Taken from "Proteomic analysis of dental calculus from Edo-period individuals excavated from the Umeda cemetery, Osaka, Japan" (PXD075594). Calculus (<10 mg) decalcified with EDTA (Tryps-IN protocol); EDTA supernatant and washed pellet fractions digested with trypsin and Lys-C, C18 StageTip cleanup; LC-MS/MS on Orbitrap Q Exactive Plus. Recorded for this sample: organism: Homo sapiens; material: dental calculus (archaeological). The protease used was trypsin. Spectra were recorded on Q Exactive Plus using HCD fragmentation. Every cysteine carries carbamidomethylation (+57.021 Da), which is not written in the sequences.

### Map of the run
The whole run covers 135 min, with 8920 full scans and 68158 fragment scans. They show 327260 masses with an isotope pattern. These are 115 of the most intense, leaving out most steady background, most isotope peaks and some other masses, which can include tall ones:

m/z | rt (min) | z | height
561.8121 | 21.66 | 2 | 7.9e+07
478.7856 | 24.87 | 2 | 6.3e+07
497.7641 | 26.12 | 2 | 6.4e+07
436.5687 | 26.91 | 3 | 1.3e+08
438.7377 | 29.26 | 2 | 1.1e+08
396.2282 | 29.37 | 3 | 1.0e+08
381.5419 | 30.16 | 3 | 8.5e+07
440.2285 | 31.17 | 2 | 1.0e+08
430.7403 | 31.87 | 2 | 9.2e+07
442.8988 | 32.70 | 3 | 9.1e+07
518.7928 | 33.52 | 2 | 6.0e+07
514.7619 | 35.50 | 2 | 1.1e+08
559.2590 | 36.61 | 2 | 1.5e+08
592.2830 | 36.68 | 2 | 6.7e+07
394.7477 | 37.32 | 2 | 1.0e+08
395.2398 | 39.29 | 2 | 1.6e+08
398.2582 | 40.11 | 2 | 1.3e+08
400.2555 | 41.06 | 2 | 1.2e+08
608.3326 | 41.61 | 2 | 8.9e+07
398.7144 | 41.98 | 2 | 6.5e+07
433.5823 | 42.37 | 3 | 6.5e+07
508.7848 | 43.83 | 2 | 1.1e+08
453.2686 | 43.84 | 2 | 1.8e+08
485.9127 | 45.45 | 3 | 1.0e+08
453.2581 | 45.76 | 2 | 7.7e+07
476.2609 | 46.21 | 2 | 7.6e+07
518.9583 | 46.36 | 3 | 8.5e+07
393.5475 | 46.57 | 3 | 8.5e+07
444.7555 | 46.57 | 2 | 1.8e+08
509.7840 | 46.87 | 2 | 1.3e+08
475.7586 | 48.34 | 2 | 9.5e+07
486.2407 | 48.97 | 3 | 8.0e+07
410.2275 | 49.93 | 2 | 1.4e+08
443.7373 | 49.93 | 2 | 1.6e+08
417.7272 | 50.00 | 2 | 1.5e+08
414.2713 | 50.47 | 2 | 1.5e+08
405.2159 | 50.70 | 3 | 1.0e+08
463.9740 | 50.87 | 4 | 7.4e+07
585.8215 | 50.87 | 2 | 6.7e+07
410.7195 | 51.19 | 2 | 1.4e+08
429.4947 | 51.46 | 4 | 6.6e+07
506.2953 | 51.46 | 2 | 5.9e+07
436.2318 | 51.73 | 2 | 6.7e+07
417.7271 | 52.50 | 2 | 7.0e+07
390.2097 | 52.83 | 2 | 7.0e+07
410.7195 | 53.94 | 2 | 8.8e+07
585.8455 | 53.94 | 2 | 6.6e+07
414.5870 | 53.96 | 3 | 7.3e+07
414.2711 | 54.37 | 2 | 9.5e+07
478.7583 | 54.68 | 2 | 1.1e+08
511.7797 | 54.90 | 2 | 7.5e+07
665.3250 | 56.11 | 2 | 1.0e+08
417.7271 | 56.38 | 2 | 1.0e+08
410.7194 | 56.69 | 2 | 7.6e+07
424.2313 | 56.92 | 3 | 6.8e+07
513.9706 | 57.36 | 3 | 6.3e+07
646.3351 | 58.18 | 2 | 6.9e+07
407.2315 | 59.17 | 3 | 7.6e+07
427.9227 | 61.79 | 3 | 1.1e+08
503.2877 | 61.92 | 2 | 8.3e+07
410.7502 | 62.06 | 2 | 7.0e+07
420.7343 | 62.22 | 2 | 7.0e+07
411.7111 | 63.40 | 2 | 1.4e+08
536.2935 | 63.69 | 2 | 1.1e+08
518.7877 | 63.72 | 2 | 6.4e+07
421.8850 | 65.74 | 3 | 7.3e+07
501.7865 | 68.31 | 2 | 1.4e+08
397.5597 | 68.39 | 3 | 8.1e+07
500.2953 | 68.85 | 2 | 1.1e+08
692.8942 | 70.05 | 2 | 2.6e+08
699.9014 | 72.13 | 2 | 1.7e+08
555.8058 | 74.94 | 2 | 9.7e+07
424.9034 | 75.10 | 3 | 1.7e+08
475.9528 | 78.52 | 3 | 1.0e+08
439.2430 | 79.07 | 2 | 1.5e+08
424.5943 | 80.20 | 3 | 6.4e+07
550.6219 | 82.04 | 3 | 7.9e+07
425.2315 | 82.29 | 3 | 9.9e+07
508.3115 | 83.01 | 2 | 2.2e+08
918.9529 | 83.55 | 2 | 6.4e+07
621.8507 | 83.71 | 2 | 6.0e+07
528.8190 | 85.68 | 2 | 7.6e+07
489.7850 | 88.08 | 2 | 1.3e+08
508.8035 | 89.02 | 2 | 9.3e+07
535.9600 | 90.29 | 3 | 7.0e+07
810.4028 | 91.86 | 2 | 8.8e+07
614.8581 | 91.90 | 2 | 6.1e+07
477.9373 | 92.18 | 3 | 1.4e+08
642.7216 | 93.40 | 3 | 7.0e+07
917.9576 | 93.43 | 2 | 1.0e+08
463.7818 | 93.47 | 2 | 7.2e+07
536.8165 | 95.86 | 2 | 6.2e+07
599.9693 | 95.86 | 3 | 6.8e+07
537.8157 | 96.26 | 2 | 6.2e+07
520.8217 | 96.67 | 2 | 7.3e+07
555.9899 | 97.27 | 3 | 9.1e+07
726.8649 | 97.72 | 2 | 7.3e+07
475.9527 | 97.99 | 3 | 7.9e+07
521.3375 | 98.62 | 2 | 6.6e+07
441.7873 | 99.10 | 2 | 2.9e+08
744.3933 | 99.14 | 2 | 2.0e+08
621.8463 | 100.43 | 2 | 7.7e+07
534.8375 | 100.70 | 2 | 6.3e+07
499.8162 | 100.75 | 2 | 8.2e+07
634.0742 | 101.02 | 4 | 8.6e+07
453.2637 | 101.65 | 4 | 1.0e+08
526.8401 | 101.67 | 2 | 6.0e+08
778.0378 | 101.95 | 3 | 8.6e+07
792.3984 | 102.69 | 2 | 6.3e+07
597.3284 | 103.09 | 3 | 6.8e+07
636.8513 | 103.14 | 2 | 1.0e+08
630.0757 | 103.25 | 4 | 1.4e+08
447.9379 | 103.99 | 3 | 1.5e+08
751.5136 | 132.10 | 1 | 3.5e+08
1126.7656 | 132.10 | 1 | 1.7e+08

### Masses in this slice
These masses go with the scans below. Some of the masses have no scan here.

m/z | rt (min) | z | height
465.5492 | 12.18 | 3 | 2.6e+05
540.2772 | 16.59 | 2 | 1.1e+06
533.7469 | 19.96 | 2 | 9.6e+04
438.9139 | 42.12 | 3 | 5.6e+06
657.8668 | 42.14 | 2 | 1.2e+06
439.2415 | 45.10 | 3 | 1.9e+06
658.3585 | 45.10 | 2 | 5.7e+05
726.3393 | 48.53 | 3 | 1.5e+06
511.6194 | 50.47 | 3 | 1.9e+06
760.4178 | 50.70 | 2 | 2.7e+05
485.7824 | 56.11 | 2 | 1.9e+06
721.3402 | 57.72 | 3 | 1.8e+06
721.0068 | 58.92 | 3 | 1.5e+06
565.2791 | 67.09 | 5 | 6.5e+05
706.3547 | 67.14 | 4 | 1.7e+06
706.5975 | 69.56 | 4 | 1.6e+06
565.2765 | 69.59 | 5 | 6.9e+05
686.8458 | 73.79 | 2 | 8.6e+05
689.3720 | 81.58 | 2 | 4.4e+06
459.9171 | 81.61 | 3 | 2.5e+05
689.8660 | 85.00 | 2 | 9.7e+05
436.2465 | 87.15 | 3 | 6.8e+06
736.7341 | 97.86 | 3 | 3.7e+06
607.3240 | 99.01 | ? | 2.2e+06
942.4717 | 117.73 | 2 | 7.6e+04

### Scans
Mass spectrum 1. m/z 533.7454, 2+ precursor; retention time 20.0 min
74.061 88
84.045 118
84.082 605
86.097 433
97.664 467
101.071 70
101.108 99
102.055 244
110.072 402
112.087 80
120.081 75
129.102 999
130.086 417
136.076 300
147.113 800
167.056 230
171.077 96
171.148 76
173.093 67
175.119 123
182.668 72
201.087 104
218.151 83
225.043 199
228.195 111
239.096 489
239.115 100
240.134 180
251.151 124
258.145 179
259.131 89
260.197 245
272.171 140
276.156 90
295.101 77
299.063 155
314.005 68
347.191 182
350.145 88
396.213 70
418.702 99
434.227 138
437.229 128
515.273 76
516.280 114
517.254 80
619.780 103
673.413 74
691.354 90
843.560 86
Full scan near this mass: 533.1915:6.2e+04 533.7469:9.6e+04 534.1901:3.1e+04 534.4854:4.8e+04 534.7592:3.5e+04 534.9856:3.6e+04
Putative IDs: none found

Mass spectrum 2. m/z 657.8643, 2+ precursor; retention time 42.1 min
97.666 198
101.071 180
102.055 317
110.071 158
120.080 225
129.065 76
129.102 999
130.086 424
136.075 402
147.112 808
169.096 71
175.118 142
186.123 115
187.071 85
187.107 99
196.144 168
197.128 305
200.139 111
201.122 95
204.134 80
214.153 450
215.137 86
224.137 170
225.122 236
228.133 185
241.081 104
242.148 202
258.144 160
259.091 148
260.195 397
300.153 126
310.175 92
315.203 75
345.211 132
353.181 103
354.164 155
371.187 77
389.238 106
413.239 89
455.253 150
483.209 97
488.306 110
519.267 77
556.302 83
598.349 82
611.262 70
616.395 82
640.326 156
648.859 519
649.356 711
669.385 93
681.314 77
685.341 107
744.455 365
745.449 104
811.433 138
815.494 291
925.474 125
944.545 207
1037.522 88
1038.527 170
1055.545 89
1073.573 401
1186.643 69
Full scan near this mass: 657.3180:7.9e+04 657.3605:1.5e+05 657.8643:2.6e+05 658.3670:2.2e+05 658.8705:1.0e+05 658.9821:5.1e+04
Putative IDs:
* QLEEAGAKVEIK | near certain
Assigned peaks: y(1)-H2O at 129.102, y(1) at 147.112, precursor-NH3²⁺ at 649.356, precursor-H2O²⁺ at 648.859, a(2) at 214.153, y(1)-NH3 at 130.086, y(10) at 1073.573, y(2) at 260.195, y(7) at 744.455, immonium E at 102.055, y(8) at 815.494, b(2)-NH3 at 225.122, y(9) at 944.545, b(2) at 242.148, a(1) at 101.071, b(2)-H2O at 224.137, b(3)-NH3 at 354.164, internal EE at 259.091, internal AK at 200.139, y(4) at 488.306, y(3) at 389.238, internal EE-H2O at 241.081, b(3)-H2O at 353.181, b(4)-NH3 at 483.209, b(10) at 1055.545, b(10)-H2O at 1037.522, y(5) at 616.395, b(3) at 371.187, b(10)-H2O²⁺ at 519.267, b(7)-H2O at 681.314, internal AG at 129.065, b(6)-NH3 at 611.262, y(11) at 1186.643

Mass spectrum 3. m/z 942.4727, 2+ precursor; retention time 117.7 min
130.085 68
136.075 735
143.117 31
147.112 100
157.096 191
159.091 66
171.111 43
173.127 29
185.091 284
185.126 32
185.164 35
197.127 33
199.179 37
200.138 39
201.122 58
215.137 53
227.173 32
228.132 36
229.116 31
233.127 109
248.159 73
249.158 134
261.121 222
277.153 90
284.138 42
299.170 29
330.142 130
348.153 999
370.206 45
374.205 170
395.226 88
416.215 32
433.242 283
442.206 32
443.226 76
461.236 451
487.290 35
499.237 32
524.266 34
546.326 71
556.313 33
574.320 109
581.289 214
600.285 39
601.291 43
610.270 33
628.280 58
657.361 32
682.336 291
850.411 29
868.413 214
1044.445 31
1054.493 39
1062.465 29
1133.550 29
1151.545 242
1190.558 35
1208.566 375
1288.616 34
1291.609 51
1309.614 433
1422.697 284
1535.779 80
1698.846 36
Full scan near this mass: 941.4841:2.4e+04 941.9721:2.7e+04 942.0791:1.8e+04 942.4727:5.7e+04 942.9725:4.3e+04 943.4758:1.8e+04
Putative IDs:
* SPYIITGPWWTGEFTK with an M+1 precursor | near certain
Assigned peaks: b(3) at 348.153, immonium Y at 136.075, b(4) at 461.236, y(11) at 1309.614, y(10) at 1208.566, y(6) at 682.336, b(2) at 185.091, y(12) at 1422.697, a(4) at 433.242, y(9) at 1151.545, internal PY at 261.121, y(7) at 868.413, y(5) at 581.289, a(2) at 157.096, internal PYI at 374.205, internal YI-CO at 249.158, b(3)-H2O at 330.142, b(5) at 574.320, internal PY-CO at 233.127, y(1) at 147.112, internal YI at 277.153, y(3) at 395.226, y(13) at 1535.779, b(4)-H2O at 443.226, y(2) at 248.159, a(5) at 546.326, y(1)-NH3 at 130.085, immonium W at 159.091, internal PWWTG at 628.280, internal IT at 215.137, y(11)-H2O at 1291.609, internal PW at 284.138, y(8) at 1054.493, internal II-CO at 199.179, y(14) at 1698.846, internal PYII at 487.290, y(10)-H2O at 1190.558, y(4) at 524.266, internal IT-H2O at 197.127, b(5)-H2O at 556.313, internal II at 227.173, internal TGPW at 442.206, b(6)-H2O at 657.361, y(7)-H2O at 850.411

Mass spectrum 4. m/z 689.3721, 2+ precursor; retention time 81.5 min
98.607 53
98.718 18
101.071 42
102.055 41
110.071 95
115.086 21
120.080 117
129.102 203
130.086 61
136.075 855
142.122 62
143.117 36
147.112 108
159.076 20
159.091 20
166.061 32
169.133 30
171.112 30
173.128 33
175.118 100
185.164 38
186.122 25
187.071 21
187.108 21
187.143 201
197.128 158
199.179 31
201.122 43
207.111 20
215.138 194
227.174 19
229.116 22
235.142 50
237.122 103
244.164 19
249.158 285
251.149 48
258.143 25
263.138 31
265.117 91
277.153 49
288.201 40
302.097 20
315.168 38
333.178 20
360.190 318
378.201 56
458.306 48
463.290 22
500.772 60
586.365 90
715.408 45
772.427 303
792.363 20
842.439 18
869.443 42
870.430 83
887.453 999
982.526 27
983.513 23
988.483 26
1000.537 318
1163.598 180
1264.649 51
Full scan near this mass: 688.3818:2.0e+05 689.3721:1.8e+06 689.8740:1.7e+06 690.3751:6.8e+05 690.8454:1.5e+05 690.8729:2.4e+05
Putative IDs:
* ITYIDGEQGILR | near certain
Assigned peaks: y(8) at 887.453, immonium Y at 136.075, b(3)-H2O at 360.190, y(9) at 1000.537, y(7) at 772.427, internal YI-CO at 249.158, a(2) at 187.143, b(2) at 215.138, y(10) at 1163.598, b(2)-H2O at 197.128, internal TY-CO at 237.122, y(1) at 175.118, internal TY at 265.117, y(5) at 586.365, y(8)-NH3 at 870.430, y(9)²⁺ at 500.772, b(3) at 378.201, y(11) at 1264.649, internal YI at 277.153, y(4) at 458.306, y(6) at 715.408, internal ID-CO at 201.122, immonium Q at 101.071, y(8)-H2O at 869.443, immonium E at 102.055, y(2) at 288.201, internal GI-CO at 143.117, internal IL-CO at 199.179, internal GI at 171.112, y(9)-H2O at 982.526, y(9)-NH3 at 983.513, internal ID at 229.116, internal GE at 187.071, internal GE-CO at 159.076, internal DGE at 302.097, internal IL at 227.174

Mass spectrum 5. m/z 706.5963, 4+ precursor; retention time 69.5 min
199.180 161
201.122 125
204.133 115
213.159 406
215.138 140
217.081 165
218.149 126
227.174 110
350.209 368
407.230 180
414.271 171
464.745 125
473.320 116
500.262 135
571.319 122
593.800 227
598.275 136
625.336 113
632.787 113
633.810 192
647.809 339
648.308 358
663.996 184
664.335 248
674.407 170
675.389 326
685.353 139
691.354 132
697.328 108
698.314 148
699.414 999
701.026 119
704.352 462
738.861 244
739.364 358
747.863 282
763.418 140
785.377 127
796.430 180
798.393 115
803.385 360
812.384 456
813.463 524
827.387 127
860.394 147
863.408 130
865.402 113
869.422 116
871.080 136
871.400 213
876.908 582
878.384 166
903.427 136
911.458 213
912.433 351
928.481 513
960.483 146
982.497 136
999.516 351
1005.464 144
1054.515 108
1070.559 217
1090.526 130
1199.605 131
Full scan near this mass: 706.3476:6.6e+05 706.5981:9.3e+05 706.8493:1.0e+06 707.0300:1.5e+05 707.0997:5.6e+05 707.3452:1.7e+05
Putative IDs:
* VLEQHRPDDGFLSEEAADNPERLGK with an M+1 precursor | near certain
Assigned peaks: y(6) at 699.414, b(15)²⁺ at 876.908, y(7) at 813.463, y(8) at 928.481, b(12)²⁺ at 704.352, b(14)²⁺ at 812.384, b(2) at 213.159, y(6)²⁺ at 350.209, b(14)-H2O²⁺ at 803.385, b(11)²⁺+i at 648.308, y(20)³⁺ at 739.364, b(16)²⁺ at 912.433, y(9) at 999.516, b(11)²⁺ at 647.809, b(13)²⁺ at 747.863, b(13)-H2O²⁺ at 738.861, y(10) at 1070.559, y(8)-NH3 at 911.458, y(7)²⁺ at 407.230, y(7)-NH3 at 796.430, internal SE at 217.081, b(18)²⁺ at 1005.464, b(6) at 763.418, y(9)-NH3 at 982.497, b(16)-H2O²⁺ at 903.427, y(9)²⁺ at 500.262, y(11) at 1199.605, b(9) at 1090.526, internal LS at 201.122, y(8)²⁺ at 464.745, y(4) at 473.320, y(2) at 204.133

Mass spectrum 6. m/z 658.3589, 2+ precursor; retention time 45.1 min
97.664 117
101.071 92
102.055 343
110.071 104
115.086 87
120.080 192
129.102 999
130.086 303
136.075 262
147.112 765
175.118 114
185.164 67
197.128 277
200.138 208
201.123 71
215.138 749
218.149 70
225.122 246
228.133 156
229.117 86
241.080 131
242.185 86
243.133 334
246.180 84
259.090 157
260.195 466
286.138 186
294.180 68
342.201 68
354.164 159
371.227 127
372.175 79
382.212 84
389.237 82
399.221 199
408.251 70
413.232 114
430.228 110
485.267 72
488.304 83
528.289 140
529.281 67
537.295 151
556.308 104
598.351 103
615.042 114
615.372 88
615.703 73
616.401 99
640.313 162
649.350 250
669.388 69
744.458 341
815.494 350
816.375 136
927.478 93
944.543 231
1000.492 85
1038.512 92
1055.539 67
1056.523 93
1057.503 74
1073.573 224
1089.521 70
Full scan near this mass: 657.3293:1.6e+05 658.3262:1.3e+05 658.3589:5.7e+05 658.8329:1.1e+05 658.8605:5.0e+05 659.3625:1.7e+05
Against scan 2, the neutral mass is about 0.99 Da heavier. Shared peaks include scan 2's y(2), y(3), y(4), y(5), y(7), y(8), y(9) and y(10). Moved by the same mass: that scan's b(2) to 243.133, b(3) to 372.175, b(10) to 1056.523.
Putative IDs:
* Q(+0.98)LEEAGAKVEIK | near certain
Assigned peaks: y(1)-H2O at 129.102, y(1) at 147.112, a(2) at 215.138, y(2) at 260.195, y(8) at 815.494, a(1) at 102.055, y(7) at 744.458, b(2) at 243.133, y(1)-NH3 at 130.086, precursor-H2O²⁺ at 649.350, b(2)-H2O at 225.122, y(9) at 944.543, y(10) at 1073.573, internal AK at 200.138, b(3)-H2O at 354.164, internal EE at 259.090, y(10)²⁺ at 537.295, y(10)-H2O²⁺ at 528.289, internal EE-H2O at 241.080, y(3)-H2O at 371.227, y(5) at 616.401, b(9) at 927.478, b(10) at 1056.523, b(10)-H2O at 1038.512, internal VE at 229.117, y(2)-H2O at 242.185, y(4) at 488.304, y(3) at 389.237, b(3) at 372.175, internal VE-CO at 201.123, y(8)²⁺ at 408.251, internal VEI at 342.201

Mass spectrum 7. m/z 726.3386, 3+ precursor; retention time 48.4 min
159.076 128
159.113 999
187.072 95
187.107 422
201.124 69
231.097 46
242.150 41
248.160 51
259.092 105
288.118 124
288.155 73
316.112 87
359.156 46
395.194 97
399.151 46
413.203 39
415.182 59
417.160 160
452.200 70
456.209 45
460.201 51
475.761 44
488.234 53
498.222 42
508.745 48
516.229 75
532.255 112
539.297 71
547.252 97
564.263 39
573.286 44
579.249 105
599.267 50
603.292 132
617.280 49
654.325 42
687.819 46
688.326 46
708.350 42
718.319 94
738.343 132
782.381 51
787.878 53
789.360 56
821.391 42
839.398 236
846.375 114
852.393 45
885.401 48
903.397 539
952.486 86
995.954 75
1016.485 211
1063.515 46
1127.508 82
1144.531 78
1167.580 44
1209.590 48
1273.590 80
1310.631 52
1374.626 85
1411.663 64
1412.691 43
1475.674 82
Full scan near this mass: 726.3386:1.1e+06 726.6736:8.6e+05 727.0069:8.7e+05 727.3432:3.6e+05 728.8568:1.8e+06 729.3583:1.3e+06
Putative IDs:
* SVTGEEVTTEQLGGADAHM(+15.99)TK | near certain
Assigned peaks: a(2) at 159.113, y(9) at 903.397, b(2) at 187.107, y(9)-CH4SO at 839.398, y(10) at 1016.485, internal TGEE at 417.160, y(5) at 603.292, y(14)²⁺ at 738.343, internal TG at 159.076, internal TGE at 288.118, y(8) at 846.375, y(4) at 532.255, internal EE at 259.092, y(3) at 395.194, internal GE at 187.072, y(6) at 718.319, internal GEE at 316.112, y(10)-CH4SO at 952.486, y(13) at 1374.626, y(11)-NH3 at 1127.508, y(14) at 1475.674, y(12) at 1273.590, y(11) at 1144.531, y(19)²⁺ at 995.954, b(3) at 288.155, y(5)-CH4SO at 539.297, y(9)²⁺ at 452.200, internal VT at 201.124, y(8)-NH3²⁺ at 415.182, y(7) at 789.360, y(15)²⁺ at 787.878, y(13)-CH4SO at 1310.631, internal TTEQ at 460.201, y(8)-CH4SO at 782.381, y(2) at 248.160, y(10)²⁺ at 508.745, y(12)-CH4SO at 1209.590, y(13)²⁺+i at 688.326, y(13)²⁺ at 687.819, internal TE at 231.097, internal TEQ at 359.156, b(5)-H2O at 456.209, y(16)²⁺ at 852.393, y(6)-CH4SO at 654.325, internal QL at 242.150, y(11)-NH3²⁺ at 564.263

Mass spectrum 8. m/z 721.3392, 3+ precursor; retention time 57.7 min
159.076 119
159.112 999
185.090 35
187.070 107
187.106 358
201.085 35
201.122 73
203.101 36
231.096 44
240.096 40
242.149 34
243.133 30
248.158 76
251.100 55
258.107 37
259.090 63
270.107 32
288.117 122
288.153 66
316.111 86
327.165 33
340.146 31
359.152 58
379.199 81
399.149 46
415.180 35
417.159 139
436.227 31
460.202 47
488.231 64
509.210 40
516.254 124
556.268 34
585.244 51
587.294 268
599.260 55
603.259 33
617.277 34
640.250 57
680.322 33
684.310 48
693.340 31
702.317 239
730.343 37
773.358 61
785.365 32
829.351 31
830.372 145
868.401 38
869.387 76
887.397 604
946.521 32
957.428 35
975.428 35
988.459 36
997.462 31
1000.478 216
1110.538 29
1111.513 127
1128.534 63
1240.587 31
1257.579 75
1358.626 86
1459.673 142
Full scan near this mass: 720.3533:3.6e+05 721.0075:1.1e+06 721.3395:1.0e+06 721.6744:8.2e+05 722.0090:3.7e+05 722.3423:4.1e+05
Putative IDs:
* SVTGEEVTTEQLGGADAHMTK with an M+1 precursor | near certain
Assigned peaks: a(2) at 159.112, y(9) at 887.397, b(2) at 187.106, y(5) at 587.294, b(7) at 702.317, y(10) at 1000.478, y(8) at 830.372, b(15) at 1459.673, internal TGEE at 417.159, y(11)-NH3 at 1111.513, y(4) at 516.254, internal TGE at 288.117, internal TG at 159.076, internal GE at 187.070, internal GEE at 316.111, y(13) at 1358.626, y(3) at 379.199, y(9)-H2O at 869.387, y(2) at 248.158, y(12) at 1257.579, internal VT at 201.122, b(3) at 288.153, y(11) at 1128.534, internal EE at 259.090, y(7) at 773.358, internal TEQ at 359.152, b(6)-H2O at 585.244, b(7)-H2O at 684.310, internal TTEQ at 460.202, internal TE at 231.096, internal EQ-H2O at 240.096, y(14)²⁺ at 730.343, internal EQ at 258.107, internal TT at 203.101, b(19)²⁺ at 957.428, internal GEEV at 415.180, internal TT-H2O at 185.090, internal QL at 242.149, y(11)-NH3²⁺ at 556.268, b(4)-H2O at 327.165, b(6) at 603.259, b(8)-H2O at 785.365, internal TGE-H2O at 270.107, y(11)-H2O at 1110.538

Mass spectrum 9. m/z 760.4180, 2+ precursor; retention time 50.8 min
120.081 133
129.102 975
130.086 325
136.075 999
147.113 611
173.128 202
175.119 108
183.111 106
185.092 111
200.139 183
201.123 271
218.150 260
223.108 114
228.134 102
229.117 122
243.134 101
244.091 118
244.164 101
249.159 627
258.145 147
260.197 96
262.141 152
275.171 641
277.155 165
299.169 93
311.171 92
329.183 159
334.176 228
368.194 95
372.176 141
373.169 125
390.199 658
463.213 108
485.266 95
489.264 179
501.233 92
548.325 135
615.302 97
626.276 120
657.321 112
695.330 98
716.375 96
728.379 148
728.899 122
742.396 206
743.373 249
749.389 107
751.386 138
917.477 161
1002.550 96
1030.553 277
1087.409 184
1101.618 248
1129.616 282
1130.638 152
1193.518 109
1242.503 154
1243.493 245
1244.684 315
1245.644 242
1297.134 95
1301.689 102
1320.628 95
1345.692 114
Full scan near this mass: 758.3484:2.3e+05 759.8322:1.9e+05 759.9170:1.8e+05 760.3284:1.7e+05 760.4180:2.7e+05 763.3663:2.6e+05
Putative IDs:
* VATRYGTPALVDGAK with an M+1 precursor | near certain
Assigned peaks: immonium Y at 136.075, y(1)-H2O at 129.102, y(4) at 390.199, y(3) at 275.171, y(1) at 147.113, y(1)-NH3 at 130.086, b(12) at 1244.684, b(11) at 1129.616, b(10) at 1030.553, y(2)-NH3 at 201.123, y(2) at 218.150, y(2)-H2O at 200.139, y(5) at 489.264, b(9) at 917.477, y(3)-NH3 at 258.145, y(4)-NH3 at 373.169, internal DGA at 244.091, b(7) at 749.389, b(13) at 1301.689, a(3) at 244.164

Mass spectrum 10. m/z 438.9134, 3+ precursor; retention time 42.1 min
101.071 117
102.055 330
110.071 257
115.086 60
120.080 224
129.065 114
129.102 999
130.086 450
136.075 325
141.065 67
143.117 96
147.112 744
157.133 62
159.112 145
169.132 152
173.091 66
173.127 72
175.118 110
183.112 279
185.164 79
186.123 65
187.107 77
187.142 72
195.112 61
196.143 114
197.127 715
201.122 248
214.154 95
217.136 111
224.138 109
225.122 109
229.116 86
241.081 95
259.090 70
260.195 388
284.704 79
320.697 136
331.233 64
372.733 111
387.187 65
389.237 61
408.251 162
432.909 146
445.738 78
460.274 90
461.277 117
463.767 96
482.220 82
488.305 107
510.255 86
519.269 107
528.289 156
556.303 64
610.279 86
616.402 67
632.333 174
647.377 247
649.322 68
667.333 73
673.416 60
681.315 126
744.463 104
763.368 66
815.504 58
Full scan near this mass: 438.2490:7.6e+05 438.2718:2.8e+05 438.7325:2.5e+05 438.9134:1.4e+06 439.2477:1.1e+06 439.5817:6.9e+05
Same neutral mass as scan 2, in a different charge state and at about the same time. The peaks in common include that scan's y(1), y(2), y(3), y(4), y(5) and y(7).
Putative IDs:
* QLEEAGAKVEIK | near certain
Assigned peaks: y(1)-H2O at 129.102, y(1) at 147.112, y(1)-NH3 at 130.086, y(2) at 260.195, immonium E at 102.055, y(8)²⁺ at 408.251, y(10)-H2O²⁺ at 528.289, precursor-H2O³⁺ at 432.909, b(7)-H2O at 681.315, a(1) at 101.071, y(7)²⁺ at 372.733, b(2)-NH3 at 225.122, b(2)-H2O at 224.138, y(4) at 488.305, b(10)-H2O²⁺ at 519.269, y(7) at 744.463, y(9)-H2O²⁺ at 463.767, a(2) at 214.154, b(6)-H2O at 610.279, b(4)-H2O at 482.220, y(5) at 616.402, y(3) at 389.237

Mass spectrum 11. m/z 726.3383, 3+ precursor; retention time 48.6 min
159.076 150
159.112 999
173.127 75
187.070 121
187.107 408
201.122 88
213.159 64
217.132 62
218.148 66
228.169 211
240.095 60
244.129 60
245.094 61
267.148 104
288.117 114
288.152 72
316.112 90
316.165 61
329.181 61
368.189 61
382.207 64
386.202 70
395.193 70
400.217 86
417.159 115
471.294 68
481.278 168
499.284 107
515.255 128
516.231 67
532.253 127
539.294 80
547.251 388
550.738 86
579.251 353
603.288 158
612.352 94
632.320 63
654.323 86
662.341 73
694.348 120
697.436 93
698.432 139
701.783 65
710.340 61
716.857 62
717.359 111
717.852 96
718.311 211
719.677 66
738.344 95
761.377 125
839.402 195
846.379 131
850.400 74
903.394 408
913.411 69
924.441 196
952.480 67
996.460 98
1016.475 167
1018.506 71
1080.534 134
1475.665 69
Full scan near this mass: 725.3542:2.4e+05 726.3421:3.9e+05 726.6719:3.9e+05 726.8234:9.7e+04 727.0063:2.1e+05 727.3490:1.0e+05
Same precursor as scan 7 and at about the same time. Recurring here: that scan's y(4), y(5), y(6), y(8), y(9), y(10), y(14) and y(14)²⁺.
Putative IDs:
* SVTGEEVTTEQLGGADAHM(+15.99)TK | near certain
Assigned peaks: a(2) at 159.112, b(2) at 187.107, y(9) at 903.394, y(6) at 718.311, y(10) at 1016.475, y(5) at 603.288, y(11)-CH4SO at 1080.534, y(8) at 846.379, y(4) at 532.253, internal TGEE at 417.159, internal TGE at 288.117, y(14)²⁺ at 738.344, internal GEE at 316.112, y(5)-CH4SO at 539.294, b(3) at 288.152, y(3) at 395.193, y(14) at 1475.665, y(10)-CH4SO at 952.480

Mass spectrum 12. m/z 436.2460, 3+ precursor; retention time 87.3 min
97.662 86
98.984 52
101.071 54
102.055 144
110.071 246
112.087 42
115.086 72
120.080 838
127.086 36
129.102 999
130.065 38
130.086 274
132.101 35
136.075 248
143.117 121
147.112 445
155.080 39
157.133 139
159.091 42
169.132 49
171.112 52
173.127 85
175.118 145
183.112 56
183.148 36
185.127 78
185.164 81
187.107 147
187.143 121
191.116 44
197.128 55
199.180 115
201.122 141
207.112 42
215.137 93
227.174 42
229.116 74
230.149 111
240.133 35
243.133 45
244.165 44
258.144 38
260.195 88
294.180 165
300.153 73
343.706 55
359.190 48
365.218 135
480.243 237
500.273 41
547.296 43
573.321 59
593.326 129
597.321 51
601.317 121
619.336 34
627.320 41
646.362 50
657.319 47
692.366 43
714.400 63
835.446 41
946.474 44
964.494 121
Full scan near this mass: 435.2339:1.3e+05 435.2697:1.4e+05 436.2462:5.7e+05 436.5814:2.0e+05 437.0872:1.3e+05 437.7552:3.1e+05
Putative IDs:
* LTKEELLDAFK | near certain
Assigned peaks: y(1)-H2O at 129.102, immonium F at 120.080, y(1) at 147.112, y(1)-NH3 at 130.086, y(4) at 480.243, y(2) at 294.180, immonium E at 102.055, internal LD-CO at 201.122, y(3) at 365.218, y(5) at 593.326, b(5) at 601.317, a(2) at 187.143, y(8) at 964.494, internal LL-CO at 199.180, internal TK at 230.149, b(2) at 215.137, internal LD at 229.116, internal LDA at 300.153, b(6) at 714.400, a(5) at 573.321, y(3)²⁺ at 183.112, b(2)-H2O at 197.128, y(10)²⁺ at 597.321, internal TKE at 359.190, internal EL at 243.133, internal LL at 227.174, internal KEEL at 500.273, y(7) at 835.446, internal KE at 258.144, internal KE-H2O at 240.133

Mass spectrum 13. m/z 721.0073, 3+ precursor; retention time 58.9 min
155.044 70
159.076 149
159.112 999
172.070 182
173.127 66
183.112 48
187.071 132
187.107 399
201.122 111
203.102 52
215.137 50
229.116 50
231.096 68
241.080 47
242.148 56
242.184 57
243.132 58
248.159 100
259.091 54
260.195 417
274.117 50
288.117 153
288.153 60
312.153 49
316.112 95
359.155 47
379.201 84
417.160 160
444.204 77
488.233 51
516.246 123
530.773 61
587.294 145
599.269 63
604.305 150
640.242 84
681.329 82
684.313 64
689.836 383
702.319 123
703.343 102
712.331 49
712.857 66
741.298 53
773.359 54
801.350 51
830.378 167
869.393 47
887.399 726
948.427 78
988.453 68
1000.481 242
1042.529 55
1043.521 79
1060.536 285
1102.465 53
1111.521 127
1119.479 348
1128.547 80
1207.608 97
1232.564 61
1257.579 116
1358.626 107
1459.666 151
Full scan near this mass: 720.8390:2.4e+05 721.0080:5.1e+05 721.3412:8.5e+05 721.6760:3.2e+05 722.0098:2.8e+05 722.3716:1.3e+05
Against scan 11, this peptide measures about 15.99 Da lighter. Recurring here: that scan's b(2) and b(3). Shifted by that mass: scan 11's y(3) to 379.201, y(5) to 587.294, y(8) to 830.378, y(9) to 887.399, y(10) to 1000.481.
Putative IDs:
* SVTGEEVTTEQLGGADAHMTK | near certain
Assigned peaks: a(2) at 159.112, y(9) at 887.399, b(2) at 187.107, y(10) at 1000.481, y(8) at 830.378, internal TGEE at 417.160, internal TGE at 288.117, b(15) at 1459.666, internal TG at 159.076, y(5) at 587.294, internal GE at 187.071, y(11)-NH3 at 1111.521, b(7) at 702.319, y(12) at 1257.579, internal VT at 201.122, y(13) at 1358.626, y(2) at 248.159, internal GEE at 316.112, y(3) at 379.201, y(11) at 1128.547, b(19)-H2O²⁺ at 948.427, y(9)²⁺ at 444.204, internal TE at 231.096, internal VT-CO at 173.127, b(7)-H2O at 684.313, b(3) at 288.153, internal QL at 242.148, y(7) at 773.359, internal EE at 259.091, internal TT at 203.102, internal EV at 229.116, internal VT-H2O at 183.112, internal TEQ at 359.155, y(9)-H2O at 869.393, internal EE-H2O at 241.080

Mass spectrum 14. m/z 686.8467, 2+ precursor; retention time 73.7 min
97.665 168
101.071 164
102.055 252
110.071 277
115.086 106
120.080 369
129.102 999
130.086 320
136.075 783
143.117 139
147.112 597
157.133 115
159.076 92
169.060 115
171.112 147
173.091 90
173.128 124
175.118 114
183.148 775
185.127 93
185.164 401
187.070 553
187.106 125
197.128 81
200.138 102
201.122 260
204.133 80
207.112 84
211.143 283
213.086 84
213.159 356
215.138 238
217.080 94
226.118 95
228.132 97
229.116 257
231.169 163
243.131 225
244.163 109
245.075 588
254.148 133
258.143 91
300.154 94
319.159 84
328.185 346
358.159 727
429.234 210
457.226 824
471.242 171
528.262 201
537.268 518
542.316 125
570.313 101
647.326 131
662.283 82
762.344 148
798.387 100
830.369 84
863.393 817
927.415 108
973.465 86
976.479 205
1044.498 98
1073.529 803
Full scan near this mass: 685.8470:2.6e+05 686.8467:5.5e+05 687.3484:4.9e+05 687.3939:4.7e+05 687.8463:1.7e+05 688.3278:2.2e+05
Putative IDs:
* Q(+0.98)GIPITDEQ(+0.98)LEK | near certain
Assigned peaks: y(1)-H2O at 129.102, y(7) at 863.393, y(9) at 1073.529, y(1) at 147.112, b(2) at 187.070, y(9)²⁺ at 537.268, y(1)-NH3 at 130.086, a(1) at 102.055, y(8) at 976.479, y(9)-H2O²⁺ at 528.262, y(6) at 762.344, y(5) at 647.326, b(2)-H2O at 169.060, b(3) at 300.154, a(2) at 159.076, y(2)-H2O at 258.143

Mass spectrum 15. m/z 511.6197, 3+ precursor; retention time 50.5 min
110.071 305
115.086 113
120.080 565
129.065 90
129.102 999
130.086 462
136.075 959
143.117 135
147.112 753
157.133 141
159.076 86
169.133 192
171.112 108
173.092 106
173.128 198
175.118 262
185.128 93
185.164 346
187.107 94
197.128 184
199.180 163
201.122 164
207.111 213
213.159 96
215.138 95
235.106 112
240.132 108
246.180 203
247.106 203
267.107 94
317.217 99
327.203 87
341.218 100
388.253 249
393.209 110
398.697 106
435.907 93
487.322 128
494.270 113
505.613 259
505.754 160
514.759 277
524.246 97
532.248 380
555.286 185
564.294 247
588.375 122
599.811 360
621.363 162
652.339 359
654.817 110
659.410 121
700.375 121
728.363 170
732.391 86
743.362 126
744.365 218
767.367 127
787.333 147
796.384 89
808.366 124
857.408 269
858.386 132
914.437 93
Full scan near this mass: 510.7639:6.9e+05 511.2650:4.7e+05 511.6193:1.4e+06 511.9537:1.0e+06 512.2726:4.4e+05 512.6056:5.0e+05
Putative IDs:
* QYTRPVEATVAAVK | near certain
Assigned peaks: y(1)-H2O at 129.102, immonium Y at 136.075, y(1) at 147.112, y(1)-NH3 at 130.086, b(4)-NH3 at 532.248, b(11)-H2O²⁺ at 599.811, b(9)-H2O²⁺ at 514.759, b(7)-NH3 at 857.408, precursor-H2O³⁺ at 505.613, y(4) at 388.253, b(10)-H2O²⁺ at 564.294, y(2) at 246.180, b(6)-NH3 at 728.363, y(12)²⁺ at 621.363, y(5) at 487.322, y(6) at 588.375, y(7) at 659.410, internal VAAV at 341.218, y(3) at 317.217

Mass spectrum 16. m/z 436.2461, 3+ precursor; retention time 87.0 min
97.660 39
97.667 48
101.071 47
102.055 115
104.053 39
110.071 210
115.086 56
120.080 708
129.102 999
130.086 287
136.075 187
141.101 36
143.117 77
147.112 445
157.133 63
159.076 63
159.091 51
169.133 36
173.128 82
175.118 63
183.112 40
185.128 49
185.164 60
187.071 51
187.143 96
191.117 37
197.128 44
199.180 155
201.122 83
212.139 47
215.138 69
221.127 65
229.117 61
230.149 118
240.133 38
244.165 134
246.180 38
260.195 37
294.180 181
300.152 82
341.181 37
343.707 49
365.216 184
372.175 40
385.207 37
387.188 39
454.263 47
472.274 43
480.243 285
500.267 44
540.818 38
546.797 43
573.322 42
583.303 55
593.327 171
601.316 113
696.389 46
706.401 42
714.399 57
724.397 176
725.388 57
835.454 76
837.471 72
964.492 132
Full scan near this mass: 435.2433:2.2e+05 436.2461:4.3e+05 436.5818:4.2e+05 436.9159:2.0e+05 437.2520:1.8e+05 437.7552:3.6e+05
Same precursor as scan 12 and at about the same time. The peaks in common include scan 12's y(1), y(2), y(3), y(3)²⁺, y(4), y(5), y(7) and y(8).
Putative IDs:
* LTKEELLDAFK | near certain
Assigned peaks: y(1)-H2O at 129.102, immonium F at 120.080, y(1) at 147.112, y(1)-NH3 at 130.086, y(4) at 480.243, y(3) at 365.216, y(2) at 294.180, y(5) at 593.327, y(8) at 964.492, internal TK at 230.149, immonium E at 102.055, b(5) at 601.316, a(2) at 187.143, internal LD-CO at 201.122, internal LDA at 300.152, y(7) at 835.454, b(2) at 215.138, internal DA-CO at 159.076, internal LD at 229.117, b(6) at 714.399, b(5)-H2O at 583.303, internal DA at 187.071, b(4)-H2O at 454.263, internal TK-H2O at 212.139, b(6)-H2O at 696.389, internal KEEL at 500.267, b(2)-H2O at 197.128, b(4) at 472.274, y(9)²⁺ at 546.797, a(5) at 573.322, internal EEL at 372.175, y(3)²⁺ at 183.112, internal KEE at 387.188

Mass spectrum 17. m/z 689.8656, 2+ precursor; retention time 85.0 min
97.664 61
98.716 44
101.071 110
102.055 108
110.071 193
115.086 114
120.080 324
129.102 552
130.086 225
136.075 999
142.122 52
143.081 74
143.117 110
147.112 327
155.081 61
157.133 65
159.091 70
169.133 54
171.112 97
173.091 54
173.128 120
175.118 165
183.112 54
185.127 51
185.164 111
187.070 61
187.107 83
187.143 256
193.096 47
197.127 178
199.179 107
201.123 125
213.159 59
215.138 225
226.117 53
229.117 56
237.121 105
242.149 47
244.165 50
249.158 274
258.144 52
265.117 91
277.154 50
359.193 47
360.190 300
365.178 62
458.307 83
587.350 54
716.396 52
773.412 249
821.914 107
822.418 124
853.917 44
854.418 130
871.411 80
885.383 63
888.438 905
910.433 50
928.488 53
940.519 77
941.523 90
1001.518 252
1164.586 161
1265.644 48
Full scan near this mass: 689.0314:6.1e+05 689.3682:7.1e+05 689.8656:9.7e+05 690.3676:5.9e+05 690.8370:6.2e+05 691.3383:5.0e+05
Compared with scan 4, this peptide measures about 0.99 Da heavier. Recurring here: that scan's b(2), y(1) and y(4). Moved by the same mass: that scan's y(5) to 587.350, y(6) to 716.396, y(7) to 773.412, y(8) to 888.438, y(9) to 1001.518.
Putative IDs:
* ITYIDGEQ(+0.98)GILR | near certain
Assigned peaks: immonium Y at 136.075, y(8) at 888.438, b(3)-H2O at 360.190, internal YI-CO at 249.158, a(2) at 187.143, y(9) at 1001.518, y(7) at 773.412, b(2) at 215.138, b(2)-H2O at 197.127, y(1) at 175.118, y(10) at 1164.586, internal ID-CO at 201.123, internal GI-CO at 143.117, immonium E at 102.055, internal TY-CO at 237.121, internal GI at 171.112, internal TY at 265.117, y(4) at 458.307, y(8)-NH3 at 871.411, internal GE at 187.070, internal ID at 229.117, y(5) at 587.350, y(6) at 716.396, internal YI at 277.154, y(11) at 1265.644

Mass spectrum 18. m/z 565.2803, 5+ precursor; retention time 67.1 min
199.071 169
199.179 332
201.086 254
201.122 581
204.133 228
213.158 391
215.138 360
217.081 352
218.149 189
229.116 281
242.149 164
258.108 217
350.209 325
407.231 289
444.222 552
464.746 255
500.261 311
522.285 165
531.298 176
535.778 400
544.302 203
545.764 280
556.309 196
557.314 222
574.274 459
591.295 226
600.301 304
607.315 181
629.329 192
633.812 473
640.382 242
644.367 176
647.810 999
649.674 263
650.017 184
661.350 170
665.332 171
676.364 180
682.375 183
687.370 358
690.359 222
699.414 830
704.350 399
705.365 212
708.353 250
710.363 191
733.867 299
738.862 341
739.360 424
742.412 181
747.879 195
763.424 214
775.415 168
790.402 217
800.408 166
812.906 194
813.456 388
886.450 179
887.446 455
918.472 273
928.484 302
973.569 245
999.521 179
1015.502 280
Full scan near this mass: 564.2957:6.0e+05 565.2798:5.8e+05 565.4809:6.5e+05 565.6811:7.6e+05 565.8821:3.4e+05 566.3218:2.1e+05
Putative IDs:
* VLEQHRPDDGFLSEEAADNPERLGK | near certain
Assigned peaks: b(11)²⁺ at 647.810, y(6) at 699.414, internal LS at 201.122, b(10)²⁺ at 574.274, y(20)³⁺ at 739.360, y(10)²⁺ at 535.778, b(12)²⁺ at 704.350, b(2) at 213.158, y(7) at 813.456, internal SE at 217.081, b(13)-H2O²⁺ at 738.862, y(6)²⁺ at 350.209, y(9)²⁺ at 500.261, y(11)²⁺ at 600.301, y(8) at 928.484, y(7)²⁺ at 407.231, b(9)²⁺ at 545.764, y(8)²⁺ at 464.746, internal EA at 201.086, y(2) at 204.133, y(11)-H2O²⁺ at 591.295, internal EQ at 258.108, b(6) at 763.424, b(13)²⁺ at 747.879, y(6)-NH3 at 682.375, b(5) at 607.315, y(9) at 999.521, internal SE-H2O at 199.071

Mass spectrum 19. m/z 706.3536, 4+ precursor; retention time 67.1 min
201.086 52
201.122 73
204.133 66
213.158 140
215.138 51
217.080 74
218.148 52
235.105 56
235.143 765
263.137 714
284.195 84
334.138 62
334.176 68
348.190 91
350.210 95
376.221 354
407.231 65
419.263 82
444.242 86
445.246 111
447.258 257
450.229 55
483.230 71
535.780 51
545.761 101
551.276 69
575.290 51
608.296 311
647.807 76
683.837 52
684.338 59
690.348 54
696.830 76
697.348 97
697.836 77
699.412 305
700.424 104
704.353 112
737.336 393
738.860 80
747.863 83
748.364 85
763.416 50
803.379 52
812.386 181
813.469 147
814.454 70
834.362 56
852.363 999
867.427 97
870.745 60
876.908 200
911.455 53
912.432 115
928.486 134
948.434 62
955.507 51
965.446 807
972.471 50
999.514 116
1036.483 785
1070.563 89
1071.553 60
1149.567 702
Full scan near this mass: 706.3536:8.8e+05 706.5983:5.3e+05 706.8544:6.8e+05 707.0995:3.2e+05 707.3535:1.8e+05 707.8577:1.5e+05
The same neutral mass as scan 18, in a different charge state and at about the same time. The peaks in common include that scan's y(2), y(6), y(6)²⁺, y(7), y(7)²⁺, y(8), y(9) and y(10)²⁺.
Putative IDs:
* VLEQHRPDDGFLSEEAADNPERLGK | very likely
Assigned peaks: y(6) at 699.412, b(15)²⁺ at 876.908, b(14)²⁺ at 812.386, y(7) at 813.469, b(2) at 213.158, y(8) at 928.486, y(9) at 999.514, b(16)²⁺ at 912.432, b(12)²⁺ at 704.353, b(9)²⁺ at 545.761, y(6)²⁺ at 350.210, internal FLS at 348.190, y(10) at 1070.563, b(13)²⁺+i at 748.364, b(13)²⁺ at 747.863, b(13)-H2O²⁺ at 738.860, b(11)²⁺ at 647.807, y(2) at 204.133, y(7)²⁺ at 407.231, y(23)³⁺ at 870.745, y(8)-NH3 at 911.455, b(14)-H2O²⁺ at 803.379, y(10)²⁺ at 535.780, b(6) at 763.416

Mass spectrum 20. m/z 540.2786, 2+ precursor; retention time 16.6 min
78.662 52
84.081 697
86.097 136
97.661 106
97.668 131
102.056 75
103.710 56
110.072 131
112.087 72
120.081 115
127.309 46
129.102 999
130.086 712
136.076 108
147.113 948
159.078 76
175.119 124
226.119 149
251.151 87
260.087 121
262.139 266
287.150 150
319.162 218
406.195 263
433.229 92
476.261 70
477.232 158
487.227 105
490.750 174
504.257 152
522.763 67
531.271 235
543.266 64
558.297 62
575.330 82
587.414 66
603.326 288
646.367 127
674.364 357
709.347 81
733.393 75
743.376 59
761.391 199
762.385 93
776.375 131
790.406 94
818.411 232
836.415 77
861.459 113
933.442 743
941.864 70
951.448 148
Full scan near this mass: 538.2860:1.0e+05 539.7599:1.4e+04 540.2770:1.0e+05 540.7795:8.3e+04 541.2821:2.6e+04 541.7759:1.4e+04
Putative IDs:
* FREAVASGDK | near certain
Assigned peaks: y(1)-H2O at 129.102, y(1) at 147.113, b(9) at 933.442, y(1)-NH3 at 130.086, immonium K-NH3 at 84.081, b(6) at 674.364, b(5) at 603.326, y(2) at 262.139, y(4) at 406.195, precursor-H2O²⁺ at 531.271, b(8) at 818.411, y(3) at 319.162, b(7) at 761.391, y(5) at 477.232, b(4) at 504.257, b(2)-NH3 at 287.150, y(8) at 776.375, a(6) at 646.367, internal SGD at 260.087, immonium F at 120.081, b(4)-NH3 at 487.227, a(5) at 575.330, internal AS at 159.078, immonium E at 102.056, immonium R-NH3 at 112.087, a(4) at 476.261, b(7)-H2O at 743.376

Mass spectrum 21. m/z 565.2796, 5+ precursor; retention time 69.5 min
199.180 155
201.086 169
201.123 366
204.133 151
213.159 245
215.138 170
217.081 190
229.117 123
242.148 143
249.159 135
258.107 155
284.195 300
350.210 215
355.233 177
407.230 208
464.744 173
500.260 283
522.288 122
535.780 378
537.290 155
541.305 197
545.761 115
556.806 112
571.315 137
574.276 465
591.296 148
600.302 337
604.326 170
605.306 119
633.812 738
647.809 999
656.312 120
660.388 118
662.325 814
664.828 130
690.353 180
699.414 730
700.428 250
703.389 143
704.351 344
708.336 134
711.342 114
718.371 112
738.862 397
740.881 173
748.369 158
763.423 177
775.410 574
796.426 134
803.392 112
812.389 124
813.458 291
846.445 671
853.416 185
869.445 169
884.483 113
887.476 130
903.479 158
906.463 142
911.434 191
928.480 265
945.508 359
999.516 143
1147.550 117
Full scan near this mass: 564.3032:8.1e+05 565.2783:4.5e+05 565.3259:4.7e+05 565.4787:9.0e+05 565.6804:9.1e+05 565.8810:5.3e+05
Same precursor as scan 18, but 2 min later. Shared peaks include that scan's y(7), y(7)²⁺, y(8), y(8)²⁺, y(9), y(9)²⁺, y(10)²⁺ and y(11)²⁺.
Putative IDs:
* VLEQHRPDDGFLSEEAADNPERLGK | near certain
Assigned peaks: b(11)²⁺ at 647.809, y(6) at 699.414, b(10)²⁺ at 574.276, b(13)-H2O²⁺ at 738.862, y(10)²⁺ at 535.780, internal LS at 201.123, b(12)²⁺ at 704.351, y(11)²⁺ at 600.302, y(7) at 813.458, y(9)²⁺ at 500.260, y(8) at 928.480, b(2) at 213.159, y(6)²⁺ at 350.210, y(7)²⁺ at 407.230, internal SE at 217.081, b(6) at 763.423, y(8)²⁺ at 464.744, internal EA at 201.086, internal EQ at 258.107, y(2) at 204.133, y(11)-H2O²⁺ at 591.296, y(9) at 999.516, y(7)-NH3 at 796.426, y(13)²⁺ at 708.336, y(12)²⁺ at 664.828, b(14)²⁺ at 812.389, y(12)-NH3²⁺ at 656.312, b(10) at 1147.550, b(9)²⁺ at 545.761

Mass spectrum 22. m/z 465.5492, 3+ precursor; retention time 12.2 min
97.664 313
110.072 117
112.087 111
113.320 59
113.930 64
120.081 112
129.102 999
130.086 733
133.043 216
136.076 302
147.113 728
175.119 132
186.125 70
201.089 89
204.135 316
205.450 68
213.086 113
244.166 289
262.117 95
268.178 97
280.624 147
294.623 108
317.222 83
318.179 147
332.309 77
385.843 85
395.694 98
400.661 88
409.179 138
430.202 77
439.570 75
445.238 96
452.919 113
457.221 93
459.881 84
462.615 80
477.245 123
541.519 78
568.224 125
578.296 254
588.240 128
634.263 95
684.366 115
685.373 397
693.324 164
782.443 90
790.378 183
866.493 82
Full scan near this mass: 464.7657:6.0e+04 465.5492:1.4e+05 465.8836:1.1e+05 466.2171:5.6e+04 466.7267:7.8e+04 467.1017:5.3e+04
Putative IDs:
* KRCCPDTCGIK | near certain
Assigned peaks: y(1)-H2O at 129.102, y(1)-NH3 at 130.086, y(1) at 147.113, y(5) at 578.296, immonium C(cam) at 133.043, y(7) at 790.378, y(6) at 693.324, b(6)²⁺ at 409.179, b(4)-NH3 at 588.240, b(9)²⁺ at 568.224, y(4) at 477.245, immonium R-NH3 at 112.087, b(4)-NH3²⁺ at 294.623, y(7)²⁺ at 395.694, b(2)-NH3 at 268.178, b(3) at 445.238, b(6)-NH3²⁺ at 400.661, precursor-NH3³⁺ at 459.881, y(3) at 317.222

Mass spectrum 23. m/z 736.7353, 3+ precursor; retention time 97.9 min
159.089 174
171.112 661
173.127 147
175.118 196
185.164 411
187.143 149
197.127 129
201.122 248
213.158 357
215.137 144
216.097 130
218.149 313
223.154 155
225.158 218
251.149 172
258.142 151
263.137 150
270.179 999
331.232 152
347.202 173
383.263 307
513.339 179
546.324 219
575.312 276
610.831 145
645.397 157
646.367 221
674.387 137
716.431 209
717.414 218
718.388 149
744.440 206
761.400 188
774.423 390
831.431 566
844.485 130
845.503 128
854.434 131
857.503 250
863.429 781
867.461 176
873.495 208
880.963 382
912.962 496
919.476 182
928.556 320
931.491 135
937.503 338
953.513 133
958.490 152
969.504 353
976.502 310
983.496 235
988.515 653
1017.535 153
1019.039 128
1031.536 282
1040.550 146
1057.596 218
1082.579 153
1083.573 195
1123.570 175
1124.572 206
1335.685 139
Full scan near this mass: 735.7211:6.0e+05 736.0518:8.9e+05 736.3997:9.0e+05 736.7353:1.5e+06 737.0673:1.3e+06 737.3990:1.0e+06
Putative IDs:
* GIVLVGM(+15.99)GERSTFQAVSQIAK with an M+1 precursor | near certain
Assigned peaks: b(3) at 270.179, y(16)²⁺ at 863.429, b(2) at 171.112, b(16)²⁺ at 831.431, y(17)²⁺ at 912.962, y(17)-CH4SO²⁺ at 880.963, y(18)²⁺ at 969.504, y(18)-CH4SO²⁺ at 937.503, y(2) at 218.149, b(4) at 383.263, y(2)-NH3 at 201.122, y(5) at 546.324, y(7) at 716.431, y(14)²⁺ at 761.400, y(3) at 331.232, internal AVS at 258.142, b(9)-H2O at 854.434, y(8) at 844.485, y(19)²⁺ at 1019.039

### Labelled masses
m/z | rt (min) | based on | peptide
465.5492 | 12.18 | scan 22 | KRCCPDTCGIK
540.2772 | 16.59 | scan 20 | FREAVASGDK
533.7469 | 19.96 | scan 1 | no label
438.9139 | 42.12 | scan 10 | QLEEAGAKVEIK
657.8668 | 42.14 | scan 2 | QLEEAGAKVEIK
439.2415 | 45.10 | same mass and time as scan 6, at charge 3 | Q(+0.98)LEEAGAKVEIK
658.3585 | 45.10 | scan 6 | Q(+0.98)LEEAGAKVEIK
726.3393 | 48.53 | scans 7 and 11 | SVTGEEVTTEQLGGADAHM(+15.99)TK
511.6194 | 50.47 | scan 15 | QYTRPVEATVAAVK
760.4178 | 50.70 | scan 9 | VATRYGTPALVDGAK with an M+1 precursor
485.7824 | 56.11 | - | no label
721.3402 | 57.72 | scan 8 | SVTGEEVTTEQLGGADAHMTK with an M+1 precursor
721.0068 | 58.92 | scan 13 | SVTGEEVTTEQLGGADAHMTK
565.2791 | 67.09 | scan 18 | VLEQHRPDDGFLSEEAADNPERLGK
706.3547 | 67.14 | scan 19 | VLEQHRPDDGFLSEEAADNPERLGK
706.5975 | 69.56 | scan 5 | VLEQHRPDDGFLSEEAADNPERLGK with an M+1 precursor
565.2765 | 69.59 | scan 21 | VLEQHRPDDGFLSEEAADNPERLGK
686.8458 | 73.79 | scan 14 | Q(+0.98)GIPITDEQ(+0.98)LEK
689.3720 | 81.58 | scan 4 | ITYIDGEQGILR
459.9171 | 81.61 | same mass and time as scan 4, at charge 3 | ITYIDGEQGILR
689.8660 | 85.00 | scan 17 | ITYIDGEQ(+0.98)GILR
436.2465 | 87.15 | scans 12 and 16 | LTKEELLDAFK
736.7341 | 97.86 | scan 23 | GIVLVGM(+15.99)GERSTFQAVSQIAK with an M+1 precursor
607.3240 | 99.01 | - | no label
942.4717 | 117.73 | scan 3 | SPYIITGPWWTGEFTK with an M+1 precursor